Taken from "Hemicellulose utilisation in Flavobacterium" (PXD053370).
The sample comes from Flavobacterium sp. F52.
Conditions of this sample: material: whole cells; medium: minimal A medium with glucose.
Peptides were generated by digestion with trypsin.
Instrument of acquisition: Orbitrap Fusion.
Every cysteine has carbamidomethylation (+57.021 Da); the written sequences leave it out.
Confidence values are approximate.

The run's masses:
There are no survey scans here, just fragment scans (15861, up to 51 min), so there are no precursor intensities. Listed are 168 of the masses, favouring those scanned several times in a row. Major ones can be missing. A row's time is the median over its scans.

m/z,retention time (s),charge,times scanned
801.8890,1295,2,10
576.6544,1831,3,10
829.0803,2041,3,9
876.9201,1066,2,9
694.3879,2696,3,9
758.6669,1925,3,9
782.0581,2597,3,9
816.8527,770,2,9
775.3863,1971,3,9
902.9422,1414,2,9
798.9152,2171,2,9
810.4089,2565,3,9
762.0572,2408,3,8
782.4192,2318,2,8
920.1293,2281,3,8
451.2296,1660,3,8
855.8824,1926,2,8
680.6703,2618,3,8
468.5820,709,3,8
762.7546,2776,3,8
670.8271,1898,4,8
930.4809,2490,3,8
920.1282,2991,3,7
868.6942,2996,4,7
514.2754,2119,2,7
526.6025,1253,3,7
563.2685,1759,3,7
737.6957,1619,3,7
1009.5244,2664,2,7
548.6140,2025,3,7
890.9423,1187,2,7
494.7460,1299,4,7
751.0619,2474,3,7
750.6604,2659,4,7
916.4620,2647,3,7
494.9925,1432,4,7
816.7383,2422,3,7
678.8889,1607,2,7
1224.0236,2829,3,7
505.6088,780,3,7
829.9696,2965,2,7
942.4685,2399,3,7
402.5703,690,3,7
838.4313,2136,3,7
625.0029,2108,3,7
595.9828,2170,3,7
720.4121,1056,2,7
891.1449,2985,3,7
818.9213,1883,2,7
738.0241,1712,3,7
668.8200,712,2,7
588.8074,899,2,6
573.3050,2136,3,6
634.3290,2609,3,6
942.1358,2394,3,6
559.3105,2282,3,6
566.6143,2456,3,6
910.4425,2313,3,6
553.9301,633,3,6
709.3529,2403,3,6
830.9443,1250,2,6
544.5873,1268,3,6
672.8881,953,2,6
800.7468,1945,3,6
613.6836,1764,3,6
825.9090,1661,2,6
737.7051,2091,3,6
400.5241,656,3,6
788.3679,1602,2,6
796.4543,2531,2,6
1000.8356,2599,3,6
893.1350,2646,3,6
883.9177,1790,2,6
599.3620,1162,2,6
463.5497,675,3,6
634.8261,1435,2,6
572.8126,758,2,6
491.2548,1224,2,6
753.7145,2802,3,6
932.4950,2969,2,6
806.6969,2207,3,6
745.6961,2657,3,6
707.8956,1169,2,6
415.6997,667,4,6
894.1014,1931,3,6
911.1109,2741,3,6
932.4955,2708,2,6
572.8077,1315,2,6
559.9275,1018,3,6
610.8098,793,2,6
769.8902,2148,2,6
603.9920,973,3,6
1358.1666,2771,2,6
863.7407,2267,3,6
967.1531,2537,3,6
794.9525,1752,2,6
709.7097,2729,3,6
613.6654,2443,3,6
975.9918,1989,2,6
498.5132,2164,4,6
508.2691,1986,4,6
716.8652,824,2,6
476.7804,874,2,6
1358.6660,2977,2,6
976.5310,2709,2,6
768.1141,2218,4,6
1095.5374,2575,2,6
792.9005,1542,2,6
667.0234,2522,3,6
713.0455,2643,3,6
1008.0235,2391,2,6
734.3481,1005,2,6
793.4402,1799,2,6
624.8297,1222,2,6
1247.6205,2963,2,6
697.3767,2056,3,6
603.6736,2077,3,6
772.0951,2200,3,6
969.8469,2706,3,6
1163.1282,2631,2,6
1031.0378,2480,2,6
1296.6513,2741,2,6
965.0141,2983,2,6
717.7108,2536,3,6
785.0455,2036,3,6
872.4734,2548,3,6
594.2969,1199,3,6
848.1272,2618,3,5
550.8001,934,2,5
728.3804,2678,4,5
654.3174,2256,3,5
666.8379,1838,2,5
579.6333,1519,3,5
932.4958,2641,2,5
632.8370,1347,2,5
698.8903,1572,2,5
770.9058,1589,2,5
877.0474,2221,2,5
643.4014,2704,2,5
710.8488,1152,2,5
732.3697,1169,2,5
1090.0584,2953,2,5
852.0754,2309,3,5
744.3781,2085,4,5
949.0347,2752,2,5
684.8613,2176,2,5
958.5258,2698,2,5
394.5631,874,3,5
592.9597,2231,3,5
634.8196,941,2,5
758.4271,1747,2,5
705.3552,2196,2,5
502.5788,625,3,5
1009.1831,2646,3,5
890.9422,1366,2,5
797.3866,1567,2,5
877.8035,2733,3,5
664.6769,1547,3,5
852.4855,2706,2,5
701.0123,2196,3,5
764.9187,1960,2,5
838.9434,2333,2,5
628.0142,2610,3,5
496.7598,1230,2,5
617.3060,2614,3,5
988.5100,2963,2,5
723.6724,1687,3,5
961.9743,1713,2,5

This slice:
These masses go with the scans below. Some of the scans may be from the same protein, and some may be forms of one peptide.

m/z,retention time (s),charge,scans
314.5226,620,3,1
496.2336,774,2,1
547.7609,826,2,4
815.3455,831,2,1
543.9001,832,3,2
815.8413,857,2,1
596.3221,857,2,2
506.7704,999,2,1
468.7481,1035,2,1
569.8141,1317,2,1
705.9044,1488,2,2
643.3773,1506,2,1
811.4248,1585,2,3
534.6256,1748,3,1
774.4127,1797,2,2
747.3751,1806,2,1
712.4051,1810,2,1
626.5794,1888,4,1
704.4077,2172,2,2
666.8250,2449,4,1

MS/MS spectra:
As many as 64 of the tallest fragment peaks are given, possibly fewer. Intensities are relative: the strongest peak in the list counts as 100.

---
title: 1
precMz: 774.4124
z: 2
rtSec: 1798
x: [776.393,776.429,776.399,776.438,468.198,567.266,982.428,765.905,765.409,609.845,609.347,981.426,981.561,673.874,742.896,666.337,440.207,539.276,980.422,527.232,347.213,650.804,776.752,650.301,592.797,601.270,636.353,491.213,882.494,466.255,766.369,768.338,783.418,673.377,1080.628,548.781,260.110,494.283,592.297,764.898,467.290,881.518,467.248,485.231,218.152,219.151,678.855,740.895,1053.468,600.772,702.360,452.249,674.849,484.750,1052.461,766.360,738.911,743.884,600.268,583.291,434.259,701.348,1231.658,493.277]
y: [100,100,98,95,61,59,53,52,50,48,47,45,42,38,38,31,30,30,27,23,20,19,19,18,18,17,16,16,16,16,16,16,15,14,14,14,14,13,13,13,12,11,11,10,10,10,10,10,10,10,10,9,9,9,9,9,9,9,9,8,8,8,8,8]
Suggested sequence: AMGAHVVVFTTSLSK [very high]
Fragment ions:
434.259,y4
636.353,y6
783.418,y7
882.494,y8
981.561,y9
1080.628,y10
609.347,y11^2
673.377,y13^2
738.911,y14^2
260.110,b3
468.198,b5
567.266,b6
666.337,b7
765.409,b8
548.781,b11-18^2
592.297,b12-18^2
440.207,a5
539.276,a6
765.905,parent-17^2
592.797,b12-18^2 13C
609.845,y11^2 13C

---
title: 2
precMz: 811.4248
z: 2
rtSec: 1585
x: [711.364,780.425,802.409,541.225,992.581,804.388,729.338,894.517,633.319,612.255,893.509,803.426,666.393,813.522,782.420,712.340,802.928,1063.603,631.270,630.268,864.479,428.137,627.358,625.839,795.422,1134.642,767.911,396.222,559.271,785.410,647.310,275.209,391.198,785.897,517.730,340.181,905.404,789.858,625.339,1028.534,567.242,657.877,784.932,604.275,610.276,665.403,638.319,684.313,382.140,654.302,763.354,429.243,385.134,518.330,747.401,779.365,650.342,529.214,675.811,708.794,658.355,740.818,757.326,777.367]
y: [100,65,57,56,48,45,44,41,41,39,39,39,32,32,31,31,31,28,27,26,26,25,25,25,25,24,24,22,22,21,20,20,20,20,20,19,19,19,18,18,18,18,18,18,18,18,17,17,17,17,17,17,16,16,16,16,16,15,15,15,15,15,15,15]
Suggested sequence: SIGDDAAVLDFKDKK [very high]
Fragment ions:
275.209,y2
518.330,y4
665.403,y5
780.425,y6
893.509,y7
992.581,y8
1063.603,y9
1134.642,y10
625.339,y11^2
711.364,y13^2
767.911,y14^2
630.268,b7
729.338,b8
541.225,b6-18
612.255,b7-18
802.409,parent-18^2
802.928,parent-17^2
391.198,DFK internal
625.839,y11^2 13C
803.426,parent-17^2 13C
894.517,y7 13C

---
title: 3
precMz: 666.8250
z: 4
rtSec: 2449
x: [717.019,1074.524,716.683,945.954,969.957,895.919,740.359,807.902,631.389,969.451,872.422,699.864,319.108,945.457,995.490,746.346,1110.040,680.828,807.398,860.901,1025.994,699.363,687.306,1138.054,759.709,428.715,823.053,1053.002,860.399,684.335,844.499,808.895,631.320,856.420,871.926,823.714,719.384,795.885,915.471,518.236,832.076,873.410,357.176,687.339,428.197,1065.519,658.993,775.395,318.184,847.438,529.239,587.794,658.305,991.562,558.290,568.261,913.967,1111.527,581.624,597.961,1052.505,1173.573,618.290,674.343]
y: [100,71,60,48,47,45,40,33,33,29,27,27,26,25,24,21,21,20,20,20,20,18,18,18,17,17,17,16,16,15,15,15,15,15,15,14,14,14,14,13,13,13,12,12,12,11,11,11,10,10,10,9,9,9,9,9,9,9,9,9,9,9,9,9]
Suggested sequence: VVSCAPLFAEVMHMVHHNNSISGK [high]
Fragment ions:
856.420,y8
428.715,y8^2
680.828,y12^2
746.346,y13^2
795.885,y14^2
860.399,y15^2
895.919,y16^2
969.451,y17^2
1025.994,y18^2
684.335,y18^3
716.683,y19^3
1110.040,y20^2
740.359,y20^3
1074.524,b10
1065.519,y19-18^2
428.197,b4-18
319.108,SCA internal
558.290,PLFAE internal
717.019,y19^3 13C
860.901,y15^2 13C
969.957,y17^2 13C

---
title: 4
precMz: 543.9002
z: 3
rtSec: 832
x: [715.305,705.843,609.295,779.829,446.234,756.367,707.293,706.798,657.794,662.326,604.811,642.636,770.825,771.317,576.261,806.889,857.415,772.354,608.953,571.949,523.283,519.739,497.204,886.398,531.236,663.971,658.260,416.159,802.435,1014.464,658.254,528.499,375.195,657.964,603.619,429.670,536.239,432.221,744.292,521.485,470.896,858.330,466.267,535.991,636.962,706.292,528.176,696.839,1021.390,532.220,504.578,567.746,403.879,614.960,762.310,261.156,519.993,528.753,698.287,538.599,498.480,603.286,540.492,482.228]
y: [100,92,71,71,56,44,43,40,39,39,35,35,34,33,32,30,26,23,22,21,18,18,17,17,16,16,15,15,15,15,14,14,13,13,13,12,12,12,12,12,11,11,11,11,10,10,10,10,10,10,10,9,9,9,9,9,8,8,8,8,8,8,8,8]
Suggested sequence: AEDYHQNYYANNK [very high]
Fragment ions:
261.156,y2
375.195,y3
446.234,y4
609.295,y5
772.354,y6
886.398,y7
1014.464,y8
576.261,y9^2
657.794,y10^2
715.305,y11^2
779.829,y12^2
744.292,b6
858.330,b7
429.670,b7^2
1021.390,b8
567.746,y9-17^2
706.292,y11-18^2
706.798,y11-17^2
770.825,y12-18^2
771.317,y12-17^2
707.293,y11-17^2 13C

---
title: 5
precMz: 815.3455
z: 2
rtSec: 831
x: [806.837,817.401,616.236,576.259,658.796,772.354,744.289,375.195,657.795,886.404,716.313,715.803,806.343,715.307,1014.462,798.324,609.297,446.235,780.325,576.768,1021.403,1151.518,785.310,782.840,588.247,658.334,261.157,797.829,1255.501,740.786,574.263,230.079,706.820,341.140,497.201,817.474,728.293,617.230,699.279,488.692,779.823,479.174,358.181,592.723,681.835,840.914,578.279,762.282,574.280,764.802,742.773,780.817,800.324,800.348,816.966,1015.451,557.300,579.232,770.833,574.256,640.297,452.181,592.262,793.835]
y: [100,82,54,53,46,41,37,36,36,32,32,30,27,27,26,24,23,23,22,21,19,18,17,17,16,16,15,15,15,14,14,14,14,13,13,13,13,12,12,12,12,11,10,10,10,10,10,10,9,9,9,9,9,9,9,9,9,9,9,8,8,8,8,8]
The same neutral mass as scan 4, at another charge and at about the same time. The peaks in common include scan 4's y5, y6, y7, y8, y9^2, y10^2, y11^2 and y12^2.
Suggested sequence: AEDYHQNYYANNK [very high]
Fragment ions:
261.157,y2
375.195,y3
446.235,y4
609.297,y5
772.354,y6
886.404,y7
1014.462,y8
1151.518,y9
576.259,y9^2
657.795,y10^2
715.307,y11^2
779.823,y12^2
479.174,b4
616.236,b5
744.289,b6
1021.403,b8
1255.501,b10
592.262,y5-17
770.833,y12-18^2
806.343,parent-18^2
806.837,parent-17^2
715.803,y11^2 13C
780.325,y12^2 13C

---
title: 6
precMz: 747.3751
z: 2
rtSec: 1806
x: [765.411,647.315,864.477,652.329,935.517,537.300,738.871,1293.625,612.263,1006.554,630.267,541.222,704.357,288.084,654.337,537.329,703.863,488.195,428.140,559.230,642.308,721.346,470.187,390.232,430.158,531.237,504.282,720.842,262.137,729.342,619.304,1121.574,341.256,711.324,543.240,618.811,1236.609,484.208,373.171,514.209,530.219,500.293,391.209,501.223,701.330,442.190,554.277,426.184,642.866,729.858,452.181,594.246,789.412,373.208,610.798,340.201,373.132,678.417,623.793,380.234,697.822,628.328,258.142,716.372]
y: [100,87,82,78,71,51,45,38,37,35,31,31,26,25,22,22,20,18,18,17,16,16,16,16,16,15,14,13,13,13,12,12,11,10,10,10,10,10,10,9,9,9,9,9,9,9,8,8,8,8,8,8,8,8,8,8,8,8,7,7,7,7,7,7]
Compared with scan 2, the neutral mass is about 128.10 Da lighter. Shared peaks include that scan's b7 and b8. Shifted by that mass: that scan's y4 to 390.232 (y3 here), y5 to 537.300 (y4 here), y6 to 652.329 (y5 here), y7 to 765.411 (y6 here), y8 to 864.477 (y7 here).
Suggested sequence: SIGDDAAVLDFKDK [very high]
Fragment ions:
262.137,y2
390.232,y3
537.300,y4
652.329,y5
765.411,y6
864.477,y7
935.517,y8
1006.554,y9
1121.574,y10
1236.609,y11
618.811,y11^2
1293.625,y12
647.315,y12^2
703.863,y13^2
258.142,b3
373.171,b4
488.195,b5
559.230,b6
630.267,b7
729.342,b8
373.208,y3-17
470.187,b5-18
541.222,b6-18
612.263,b7-18
711.324,b8-18
531.237,a6
738.871,parent-17^2
288.084,GDD internal
373.132,DDAA internal
504.282,LDFK internal

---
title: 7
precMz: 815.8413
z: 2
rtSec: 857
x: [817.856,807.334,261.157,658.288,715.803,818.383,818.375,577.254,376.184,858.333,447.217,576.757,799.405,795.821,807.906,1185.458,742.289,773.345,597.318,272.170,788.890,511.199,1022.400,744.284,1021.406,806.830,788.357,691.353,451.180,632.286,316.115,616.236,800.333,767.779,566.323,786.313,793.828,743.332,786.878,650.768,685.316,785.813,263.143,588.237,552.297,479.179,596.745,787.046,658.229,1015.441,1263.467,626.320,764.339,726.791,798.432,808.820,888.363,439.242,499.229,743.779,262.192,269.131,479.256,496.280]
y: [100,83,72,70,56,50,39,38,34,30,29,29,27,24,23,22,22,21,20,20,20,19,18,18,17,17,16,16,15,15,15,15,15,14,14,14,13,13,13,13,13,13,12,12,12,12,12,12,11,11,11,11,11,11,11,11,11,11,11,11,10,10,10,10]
Compared with scan 4, the neutral mass is about 0.99 Da heavier. Recurring here: scan 4's b6, b7, b8 and y2. Shifted by that mass, divided by the ion's charge: that scan's y3 to 376.184, y4 to 447.217, y6 to 773.345, y8 to 1015.441, y9^2 to 576.757.
Suggested sequence: AEDYHQNYYAN(deam)NK [high] / AEDYHQNYYANN(deam)K [very low]
The doubt is over which residue is modified.
Fragment ions for the leading candidate:
261.157,y2
376.184,y3
447.217,y4
773.345,y6
1015.441,y8
576.757,y9^2
658.288,y10^2
715.803,y11^2
316.115,b3
479.179,b4
616.236,b5
744.284,b6
858.333,b7
1021.406,b8
511.199,b8^2
451.180,a4
588.237,a5
806.830,parent-18^2
807.334,parent-17^2
577.254,y9^2 13C

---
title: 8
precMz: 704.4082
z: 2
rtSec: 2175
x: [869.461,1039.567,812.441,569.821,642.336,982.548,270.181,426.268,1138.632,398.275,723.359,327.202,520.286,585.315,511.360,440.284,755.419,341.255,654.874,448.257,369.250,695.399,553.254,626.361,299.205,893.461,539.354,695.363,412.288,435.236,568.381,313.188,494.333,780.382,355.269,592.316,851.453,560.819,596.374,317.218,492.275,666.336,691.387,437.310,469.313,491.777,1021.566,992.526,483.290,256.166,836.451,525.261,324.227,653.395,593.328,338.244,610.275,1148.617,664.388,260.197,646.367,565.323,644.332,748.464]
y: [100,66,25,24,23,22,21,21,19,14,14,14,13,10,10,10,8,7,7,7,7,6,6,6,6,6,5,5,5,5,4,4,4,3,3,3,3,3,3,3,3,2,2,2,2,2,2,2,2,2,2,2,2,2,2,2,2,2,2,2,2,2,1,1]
Suggested sequence: VGIVGIGGLGHMGIK [very high]
Fragment ions:
260.197,y2
317.218,y3
448.257,y4
585.315,y5
642.336,y6
755.419,y7
812.441,y8
869.461,y9
435.236,y9^2
982.548,y10
491.777,y10^2
1039.567,y11
520.286,y11^2
1138.632,y12
569.821,y12^2
626.361,y13^2
654.874,y14^2
270.181,b3
369.250,b4
426.268,b5
539.354,b6
596.374,b7
653.395,b8
1148.617,b13
299.205,y3-18
646.367,y14-17^2
748.464,b9-18
341.255,a4
398.275,a5
511.360,a6
568.381,a7
695.399,parent-18^2
327.202,GIVG internal
492.275,y10^2 13C

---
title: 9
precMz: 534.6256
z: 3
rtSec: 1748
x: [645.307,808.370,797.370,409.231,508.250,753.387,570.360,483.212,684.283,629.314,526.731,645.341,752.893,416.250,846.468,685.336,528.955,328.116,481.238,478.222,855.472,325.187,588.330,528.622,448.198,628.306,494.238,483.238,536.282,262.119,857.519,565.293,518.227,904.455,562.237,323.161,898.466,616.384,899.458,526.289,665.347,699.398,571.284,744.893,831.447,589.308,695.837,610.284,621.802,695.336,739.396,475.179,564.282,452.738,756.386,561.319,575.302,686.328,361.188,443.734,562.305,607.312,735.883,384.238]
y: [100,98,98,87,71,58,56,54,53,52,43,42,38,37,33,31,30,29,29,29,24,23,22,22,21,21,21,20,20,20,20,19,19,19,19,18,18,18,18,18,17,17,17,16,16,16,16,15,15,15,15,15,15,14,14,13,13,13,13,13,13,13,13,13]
Suggested sequence: HTIEFKFEPNVIK [very high]
Fragment ions:
570.360,y5
699.398,y6
846.468,y7
561.319,y9^2
481.238,b4
628.306,b5
508.250,b8-17^2
528.622,parent-18^3
528.955,parent-17^3

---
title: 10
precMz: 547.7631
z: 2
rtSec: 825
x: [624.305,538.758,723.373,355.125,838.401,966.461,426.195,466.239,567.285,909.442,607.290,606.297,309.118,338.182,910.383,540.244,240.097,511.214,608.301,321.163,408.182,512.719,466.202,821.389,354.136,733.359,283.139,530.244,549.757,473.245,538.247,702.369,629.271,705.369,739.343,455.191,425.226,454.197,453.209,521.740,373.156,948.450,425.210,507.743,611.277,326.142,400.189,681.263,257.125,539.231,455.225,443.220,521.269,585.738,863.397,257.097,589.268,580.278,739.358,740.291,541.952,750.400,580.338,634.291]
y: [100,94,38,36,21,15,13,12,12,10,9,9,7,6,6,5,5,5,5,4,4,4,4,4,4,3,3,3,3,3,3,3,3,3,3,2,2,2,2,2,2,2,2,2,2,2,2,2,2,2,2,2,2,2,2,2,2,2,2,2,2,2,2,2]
Suggested sequence: QGADVGTQYR [very high]
Fragment ions:
338.182,y2
466.239,y3
567.285,y4
624.305,y5
723.373,y6
838.401,y7
909.442,y8
455.225,y8^2
966.461,y9
257.125,b3
606.297,y5-18
607.290,y5-17
705.369,y6-18
821.389,y7-17
948.450,y9-18
240.097,b3-17
354.136,b4-18
355.125,b4-17
453.209,b5-18
454.197,b5-17
511.214,b6-17
611.277,b7-18
739.343,b8-18
538.758,parent-18^2

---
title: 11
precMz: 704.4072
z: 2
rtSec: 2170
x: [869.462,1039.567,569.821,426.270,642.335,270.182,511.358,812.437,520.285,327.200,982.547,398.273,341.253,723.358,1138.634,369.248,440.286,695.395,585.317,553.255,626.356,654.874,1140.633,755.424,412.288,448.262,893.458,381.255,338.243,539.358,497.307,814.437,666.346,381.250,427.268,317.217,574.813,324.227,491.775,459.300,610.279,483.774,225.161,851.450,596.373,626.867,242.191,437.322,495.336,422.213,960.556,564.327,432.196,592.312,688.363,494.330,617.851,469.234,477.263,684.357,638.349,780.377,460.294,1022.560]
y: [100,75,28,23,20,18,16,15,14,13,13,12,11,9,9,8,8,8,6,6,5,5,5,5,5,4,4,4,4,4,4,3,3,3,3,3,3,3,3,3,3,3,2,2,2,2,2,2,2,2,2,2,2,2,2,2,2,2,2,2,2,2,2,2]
Same precursor as scan 8 and at about the same time. Recurring here: that scan's y10, y10^2, y11, y11^2, y12, y12^2, y13^2 and y14^2.
Suggested sequence: VGIVGIGGLGHMGIK [very high]
Fragment ions:
317.217,y3
448.262,y4
585.317,y5
642.335,y6
755.424,y7
812.437,y8
869.462,y9
982.547,y10
491.775,y10^2
1039.567,y11
520.285,y11^2
1138.634,y12
569.821,y12^2
626.356,y13^2
654.874,y14^2
270.182,b3
369.248,b4
426.270,b5
539.358,b6
596.373,b7
960.556,b11
574.813,b13^2
617.851,y13-17^2
341.253,a4
398.273,a5
511.358,a6
695.395,parent-18^2
327.200,GIVG internal

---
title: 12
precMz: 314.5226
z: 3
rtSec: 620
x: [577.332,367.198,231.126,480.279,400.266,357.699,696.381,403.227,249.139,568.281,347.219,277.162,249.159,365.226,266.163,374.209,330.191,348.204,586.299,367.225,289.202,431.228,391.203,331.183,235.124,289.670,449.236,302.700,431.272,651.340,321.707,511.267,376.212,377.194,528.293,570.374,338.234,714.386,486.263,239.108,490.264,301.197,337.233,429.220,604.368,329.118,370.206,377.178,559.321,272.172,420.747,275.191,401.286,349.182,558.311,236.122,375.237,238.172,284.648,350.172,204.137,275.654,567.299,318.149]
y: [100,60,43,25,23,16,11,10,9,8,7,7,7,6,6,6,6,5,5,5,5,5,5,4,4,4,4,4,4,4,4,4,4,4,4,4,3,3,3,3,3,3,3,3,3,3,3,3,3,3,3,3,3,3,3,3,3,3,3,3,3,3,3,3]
Suggested sequence: VKHPLYGK [very high]
Fragment ions:
204.137,y2
367.198,y3
480.279,y4
577.332,y5
714.386,y6
357.699,y6^2
365.226,b3
350.172,y3-17
349.182,y6-17^2
347.219,b3-18
348.204,b3-17
337.233,a3
431.228,PLYG internal
511.267,HPLY internal

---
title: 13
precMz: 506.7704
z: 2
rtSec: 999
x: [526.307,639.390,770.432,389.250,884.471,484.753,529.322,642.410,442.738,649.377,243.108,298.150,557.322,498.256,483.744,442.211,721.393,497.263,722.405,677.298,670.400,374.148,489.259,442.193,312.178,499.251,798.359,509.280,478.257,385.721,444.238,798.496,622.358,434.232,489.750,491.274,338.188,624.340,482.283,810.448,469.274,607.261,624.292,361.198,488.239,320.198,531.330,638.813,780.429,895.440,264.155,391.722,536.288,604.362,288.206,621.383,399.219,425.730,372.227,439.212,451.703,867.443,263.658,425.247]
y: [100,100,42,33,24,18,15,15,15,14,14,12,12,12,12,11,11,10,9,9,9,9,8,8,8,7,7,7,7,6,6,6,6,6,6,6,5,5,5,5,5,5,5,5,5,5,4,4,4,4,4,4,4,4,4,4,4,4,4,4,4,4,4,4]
Suggested sequence: GANMLHTIR [moderate] / GANMIHTIR [very low]
I/L variants: identical fragment masses.
Fragment ions for the leading candidate:
288.206,y2
389.250,y3
526.307,y4
263.658,y4^2
639.390,y5
320.198,y5^2
770.432,y6
385.721,y6^2
884.471,y7
442.738,y7^2
478.257,y8^2
243.108,b3
374.148,b4
624.292,b6
372.227,y3-17
509.280,y4-17
621.383,y5-18
622.358,y5-17
867.443,y7-17
434.232,y7-17^2
607.261,b6-17
498.256,parent-17^2

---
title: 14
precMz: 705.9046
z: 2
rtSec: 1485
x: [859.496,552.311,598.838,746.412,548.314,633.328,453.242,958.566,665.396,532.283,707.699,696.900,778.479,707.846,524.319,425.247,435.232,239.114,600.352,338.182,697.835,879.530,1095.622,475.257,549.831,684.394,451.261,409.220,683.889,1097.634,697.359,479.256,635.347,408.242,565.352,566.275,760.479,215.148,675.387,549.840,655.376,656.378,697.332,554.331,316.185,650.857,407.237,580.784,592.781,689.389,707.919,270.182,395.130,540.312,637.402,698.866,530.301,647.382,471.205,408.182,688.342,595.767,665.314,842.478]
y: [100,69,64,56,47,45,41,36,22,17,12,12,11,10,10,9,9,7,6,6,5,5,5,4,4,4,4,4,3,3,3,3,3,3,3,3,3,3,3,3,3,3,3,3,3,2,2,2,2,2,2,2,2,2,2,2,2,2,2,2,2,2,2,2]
Suggested sequence: TITHVILTGGVGSR [very high]
Fragment ions:
475.257,y5
532.283,y6
633.328,y7
746.412,y8
859.496,y9
958.566,y10
1095.622,y11
548.314,y11^2
598.838,y12^2
655.376,y13^2
316.185,b3
453.242,b4
552.311,b5
665.396,b6
778.479,b7
879.530,b8
435.232,b4-18
647.382,b6-18
425.247,a4
524.319,a5
637.402,a6
696.900,parent-18^2
239.114,TH internal
338.182,THV internal
451.261,ITHV internal

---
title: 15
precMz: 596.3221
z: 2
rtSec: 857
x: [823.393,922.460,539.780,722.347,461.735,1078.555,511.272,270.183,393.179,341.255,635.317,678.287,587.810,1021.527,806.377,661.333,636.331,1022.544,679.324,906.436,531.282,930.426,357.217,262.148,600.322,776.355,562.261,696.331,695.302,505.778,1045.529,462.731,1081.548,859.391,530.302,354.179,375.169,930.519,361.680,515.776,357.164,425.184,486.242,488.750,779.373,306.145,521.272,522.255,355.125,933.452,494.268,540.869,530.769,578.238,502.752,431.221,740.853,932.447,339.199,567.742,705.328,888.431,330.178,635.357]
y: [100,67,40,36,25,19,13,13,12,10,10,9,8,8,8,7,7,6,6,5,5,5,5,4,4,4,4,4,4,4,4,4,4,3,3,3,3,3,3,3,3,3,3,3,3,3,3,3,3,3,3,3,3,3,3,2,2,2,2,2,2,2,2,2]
Suggested sequence: IGVVTSNKMDK [very high]
Fragment ions:
393.179,y3
521.272,y4
635.317,y5
722.347,y6
361.680,y6^2
823.393,y7
922.460,y8
461.735,y8^2
1021.527,y9
511.272,y9^2
1078.555,y10
539.780,y10^2
270.183,b3
1045.529,b10
375.169,y3-18
705.328,y6-17
806.377,y7-17
502.752,y9-17^2
530.769,y10-18^2
587.810,parent-17^2
330.178,SNK internal
431.221,TSNK internal

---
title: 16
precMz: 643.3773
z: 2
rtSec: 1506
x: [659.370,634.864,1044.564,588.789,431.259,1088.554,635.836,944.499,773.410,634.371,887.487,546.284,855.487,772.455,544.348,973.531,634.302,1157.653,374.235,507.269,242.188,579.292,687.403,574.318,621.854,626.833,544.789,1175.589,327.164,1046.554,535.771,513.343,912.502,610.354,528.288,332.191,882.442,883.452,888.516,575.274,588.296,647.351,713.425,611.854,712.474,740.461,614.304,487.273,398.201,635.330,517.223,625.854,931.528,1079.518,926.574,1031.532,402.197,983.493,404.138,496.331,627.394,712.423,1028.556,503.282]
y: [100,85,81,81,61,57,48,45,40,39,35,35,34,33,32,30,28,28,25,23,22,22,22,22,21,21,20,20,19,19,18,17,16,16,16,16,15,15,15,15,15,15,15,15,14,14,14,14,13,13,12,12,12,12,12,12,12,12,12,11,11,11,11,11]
Suggested sequence: KAAQSIIAELNK [high]
Fragment ions:
374.235,y3
503.282,y4
574.318,y5
687.403,y6
1157.653,y11
712.423,b7
912.502,b9
634.371,parent-18^2
634.864,parent-17^2

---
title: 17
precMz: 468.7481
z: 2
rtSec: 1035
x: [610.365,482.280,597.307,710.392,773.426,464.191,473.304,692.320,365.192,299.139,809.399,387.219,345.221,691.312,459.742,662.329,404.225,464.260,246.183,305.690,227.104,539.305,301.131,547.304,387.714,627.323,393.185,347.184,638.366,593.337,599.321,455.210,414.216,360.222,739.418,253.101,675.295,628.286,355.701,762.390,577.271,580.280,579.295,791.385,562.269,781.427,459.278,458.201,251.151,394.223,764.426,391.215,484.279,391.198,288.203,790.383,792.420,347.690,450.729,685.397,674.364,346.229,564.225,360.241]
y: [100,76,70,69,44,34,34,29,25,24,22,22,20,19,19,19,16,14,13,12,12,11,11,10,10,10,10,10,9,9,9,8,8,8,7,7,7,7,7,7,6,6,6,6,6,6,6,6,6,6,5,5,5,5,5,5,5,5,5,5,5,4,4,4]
Suggested sequence: YYHLNVK [very high]
Fragment ions:
246.183,y2
360.222,y3
473.304,y4
610.365,y5
305.690,y5^2
773.426,y6
387.219,y6^2
464.191,b3
577.271,b4
691.312,b5
790.383,b6
593.337,y5-17
299.139,a2
762.390,a6
459.742,parent-18^2
365.192,HLN internal
464.260,HLNV internal
Apparently also in the isolation window: KFDVSDVK (2+, m/z 469.25): b3 391.198, y5 547.304, y6 662.329, b6 692.320, b7 791.385, y7 809.399

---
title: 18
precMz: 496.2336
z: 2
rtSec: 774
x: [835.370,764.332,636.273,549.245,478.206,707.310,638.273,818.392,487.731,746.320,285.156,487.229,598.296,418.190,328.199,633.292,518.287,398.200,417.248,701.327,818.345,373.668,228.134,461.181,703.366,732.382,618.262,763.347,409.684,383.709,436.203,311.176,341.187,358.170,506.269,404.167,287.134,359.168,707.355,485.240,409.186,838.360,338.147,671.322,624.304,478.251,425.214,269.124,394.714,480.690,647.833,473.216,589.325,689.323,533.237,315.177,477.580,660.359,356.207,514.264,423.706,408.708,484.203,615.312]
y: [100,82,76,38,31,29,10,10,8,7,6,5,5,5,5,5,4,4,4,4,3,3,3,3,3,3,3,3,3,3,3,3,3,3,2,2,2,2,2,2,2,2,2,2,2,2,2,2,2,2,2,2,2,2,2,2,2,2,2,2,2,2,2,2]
Suggested sequence: GVAGASAGMDR [very high]
Fragment ions:
478.206,y4
549.245,y5
636.273,y6
707.310,y7
764.332,y8
835.370,y9
418.190,y9^2
228.134,b3
285.156,b4
514.264,b7
404.167,y3-17
461.181,y4-17
618.262,y6-18
746.320,y8-18
373.668,y8-18^2
818.345,y9-17
409.186,y9-18^2
425.214,b6-18
487.229,parent-18^2
287.134,AGAS internal

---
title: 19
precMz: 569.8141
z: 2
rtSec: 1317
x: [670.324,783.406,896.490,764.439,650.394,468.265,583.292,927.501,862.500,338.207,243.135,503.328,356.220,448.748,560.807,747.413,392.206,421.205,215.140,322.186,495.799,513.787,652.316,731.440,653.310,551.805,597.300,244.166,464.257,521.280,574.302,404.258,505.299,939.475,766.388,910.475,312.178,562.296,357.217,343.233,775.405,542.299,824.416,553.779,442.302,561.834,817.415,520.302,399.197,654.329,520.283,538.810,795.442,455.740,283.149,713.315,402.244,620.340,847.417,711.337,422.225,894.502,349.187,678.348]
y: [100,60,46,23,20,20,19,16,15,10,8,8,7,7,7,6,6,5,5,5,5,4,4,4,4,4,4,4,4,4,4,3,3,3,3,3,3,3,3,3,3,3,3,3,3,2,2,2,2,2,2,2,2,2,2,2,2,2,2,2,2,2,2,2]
Suggested sequence: EILLSDGVHR [very high]
Fragment ions:
312.178,y2
468.265,y4
583.292,y5
670.324,y6
783.406,y7
392.206,y7^2
896.490,y8
448.748,y8^2
243.135,b2
356.220,b3
283.149,y5-18^2
652.316,y6-18
766.388,y7-17
338.207,b3-18
215.140,a2
560.807,parent-18^2
Apparently also in the isolation window: GGVYNFVTKR (2+, m/z 570.81): y3 404.258, y4 503.328, y5 650.394, y6 764.439, y7 927.501

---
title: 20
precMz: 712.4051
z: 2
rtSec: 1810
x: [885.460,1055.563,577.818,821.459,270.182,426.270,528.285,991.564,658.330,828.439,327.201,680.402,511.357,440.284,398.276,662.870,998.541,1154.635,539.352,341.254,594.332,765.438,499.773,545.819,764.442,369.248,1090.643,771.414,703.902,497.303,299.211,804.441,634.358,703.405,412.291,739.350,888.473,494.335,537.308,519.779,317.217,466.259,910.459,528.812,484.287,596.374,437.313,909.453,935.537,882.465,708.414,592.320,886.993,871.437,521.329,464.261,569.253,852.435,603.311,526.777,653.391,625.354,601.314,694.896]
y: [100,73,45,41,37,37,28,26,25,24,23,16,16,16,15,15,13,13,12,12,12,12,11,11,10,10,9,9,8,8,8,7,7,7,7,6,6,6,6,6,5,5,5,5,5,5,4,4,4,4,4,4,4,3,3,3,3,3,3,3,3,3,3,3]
Compared with scan 8, this peptide measures about 15.99 Da heavier. The peaks in common include scan 8's b3, b4, b5, b6, b7, b8 and y3. Shifted by that mass: scan 8's y5 to 601.314, y6 to 658.330, y7 to 771.414, y8 to 828.439, y9 to 885.460.
Suggested sequence: VGIVGIGGLGHM(ox)GIK [very high]
Fragment ions:
317.217,y3
601.314,y5
658.330,y6
771.414,y7
828.439,y8
885.460,y9
998.541,y10
499.773,y10^2
1055.563,y11
528.285,y11^2
1154.635,y12
577.818,y12^2
634.358,y13^2
662.870,y14^2
270.182,b3
369.248,b4
426.270,b5
539.352,b6
596.374,b7
653.391,b8
594.332,y6-64
764.442,y8-64
821.459,y9-64
991.564,y11-64
519.779,y11-17^2
545.819,y12-64^2
341.254,a4
398.276,a5
511.357,a6
680.402,parent-64^2
703.405,parent-18^2
703.902,parent-17^2
327.201,GIVG internal

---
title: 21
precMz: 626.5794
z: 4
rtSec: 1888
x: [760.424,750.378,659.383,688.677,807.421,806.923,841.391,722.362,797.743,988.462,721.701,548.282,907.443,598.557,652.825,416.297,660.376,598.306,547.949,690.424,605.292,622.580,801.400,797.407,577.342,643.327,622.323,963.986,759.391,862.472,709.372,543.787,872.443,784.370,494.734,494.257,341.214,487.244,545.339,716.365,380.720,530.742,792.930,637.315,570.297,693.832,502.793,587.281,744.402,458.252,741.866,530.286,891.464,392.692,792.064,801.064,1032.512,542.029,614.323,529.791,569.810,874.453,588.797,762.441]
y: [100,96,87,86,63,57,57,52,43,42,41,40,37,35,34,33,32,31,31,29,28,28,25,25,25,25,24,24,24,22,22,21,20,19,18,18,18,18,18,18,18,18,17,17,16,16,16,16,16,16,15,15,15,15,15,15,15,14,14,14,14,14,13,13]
Suggested sequence: INIVHIGDSHIQGDLMTNEIRK [very high]
Fragment ions:
416.297,y3
545.339,y4
659.383,y5
760.424,y6
380.720,y6^2
891.464,y7
588.797,y10^2
652.825,y11^2
709.372,y12^2
547.949,y14^3
907.443,y16^2
605.292,y16^3
963.986,y17^2
1032.512,y18^2
688.677,y18^3
721.701,y19^3
759.391,y20^3
797.407,y21^3
598.306,y21^4
341.214,b3
577.342,b5
690.424,b6
862.472,b8
543.787,b10^2
750.378,b14^2
806.923,b15^2
872.443,b16^2
874.453,y7-17
494.257,y8-17^2
741.866,b14-17^2
622.323,parent-17^4
548.282,y14^3 13C
598.557,y21^4 13C
797.743,y21^3 13C
807.421,b15^2 13C

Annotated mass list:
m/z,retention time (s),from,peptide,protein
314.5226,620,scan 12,VKHPLYGK,rpsQ
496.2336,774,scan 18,GVAGASAGMDR,-
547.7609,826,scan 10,QGADVGTQYR,Peptide methionine sulfoxide reductase MsrA (A0AAC9GIJ1)
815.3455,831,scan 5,AEDYHQNYYANNK,Peptide methionine sulfoxide reductase MsrA (A0AAC9GIJ1)
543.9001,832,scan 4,AEDYHQNYYANNK,Peptide methionine sulfoxide reductase MsrA (A0AAC9GIJ1)
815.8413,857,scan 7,AEDYHQNYYAN(deam)NK (site uncertain),Peptide methionine sulfoxide reductase MsrA (A0AAC9GIJ1)
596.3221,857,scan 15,IGVVTSNKMDK,rpsQ
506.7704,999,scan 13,GANMLHTIR (I or L uncertain),Peptidase family M1 (A0ABY0LNG8)
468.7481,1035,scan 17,YYHLNVK,Peptidase family M1 (A0ABY0LNG8)
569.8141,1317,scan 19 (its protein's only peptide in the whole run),EILLSDGVHR,Probable nicotinate-nucleotide pyrophosphorylase [carboxylating] (A0A444VSC5) (rests on one peptide)
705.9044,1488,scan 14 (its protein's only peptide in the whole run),TITHVILTGGVGSR,algA (rests on one peptide)
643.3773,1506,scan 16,KAAQSIIAELNK,Peptide methionine sulfoxide reductase MsrA (A0AAC9GIJ1)
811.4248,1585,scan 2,SIGDDAAVLDFKDKK,thiL
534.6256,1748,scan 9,HTIEFKFEPNVIK,-
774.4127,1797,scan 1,AMGAHVVVFTTSLSK,yahK
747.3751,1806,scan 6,SIGDDAAVLDFKDK,thiL
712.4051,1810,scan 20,VGIVGIGGLGHM(ox)GIK,yahK
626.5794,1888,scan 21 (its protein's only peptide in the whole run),INIVHIGDSHIQGDLMTNEIRK,"Peptidoglycan-binding protein, LysM (A0A444VSL2) (rests on one peptide)"
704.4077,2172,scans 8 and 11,VGIVGIGGLGHMGIK,yahK
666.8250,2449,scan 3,VVSCAPLFAEVMHMVHHNNSISGK,-

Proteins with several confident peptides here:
- Scans 1, 8, 11 and 20: 2 peptides of Aldehyde reductase YahK (yahK, A0AAC9GK95, Flavobacterium anhuiense). These scans cover residues 181-195 and 199-213 of its 350 residues.
- Scans 2 and 6: 2 peptides of Thiamine-monophosphate kinase (thiL, A0A444W0S9, Flavobacterium anhuiense). These scans cover residues 38-52 of its 348 residues.
- Scans 4, 5, 7, 10 and 16: 3 peptides of Peptide methionine sulfoxide reductase MsrA (mrsA_1, A0AAC9GIJ1, Flavobacterium anhuiense). These scans cover residues 109-118, 130-141 and 162-174 of its 202 residues.
- Scans 12 and 15: 2 peptides of Small ribosomal subunit protein uS17 (rpsQ, A0A1G5J755, Flavobacterium anhuiense). These scans cover residues 12-22 and 32-39 of its 86 residues.
- Scans 13 and 17: 2 peptides of Peptidase family M1 (SAMN02927916_2039, A0ABY0LNG8, Flavobacterium anhuiense). These scans cover residues 52-58 and 417-425 of its 551 residues.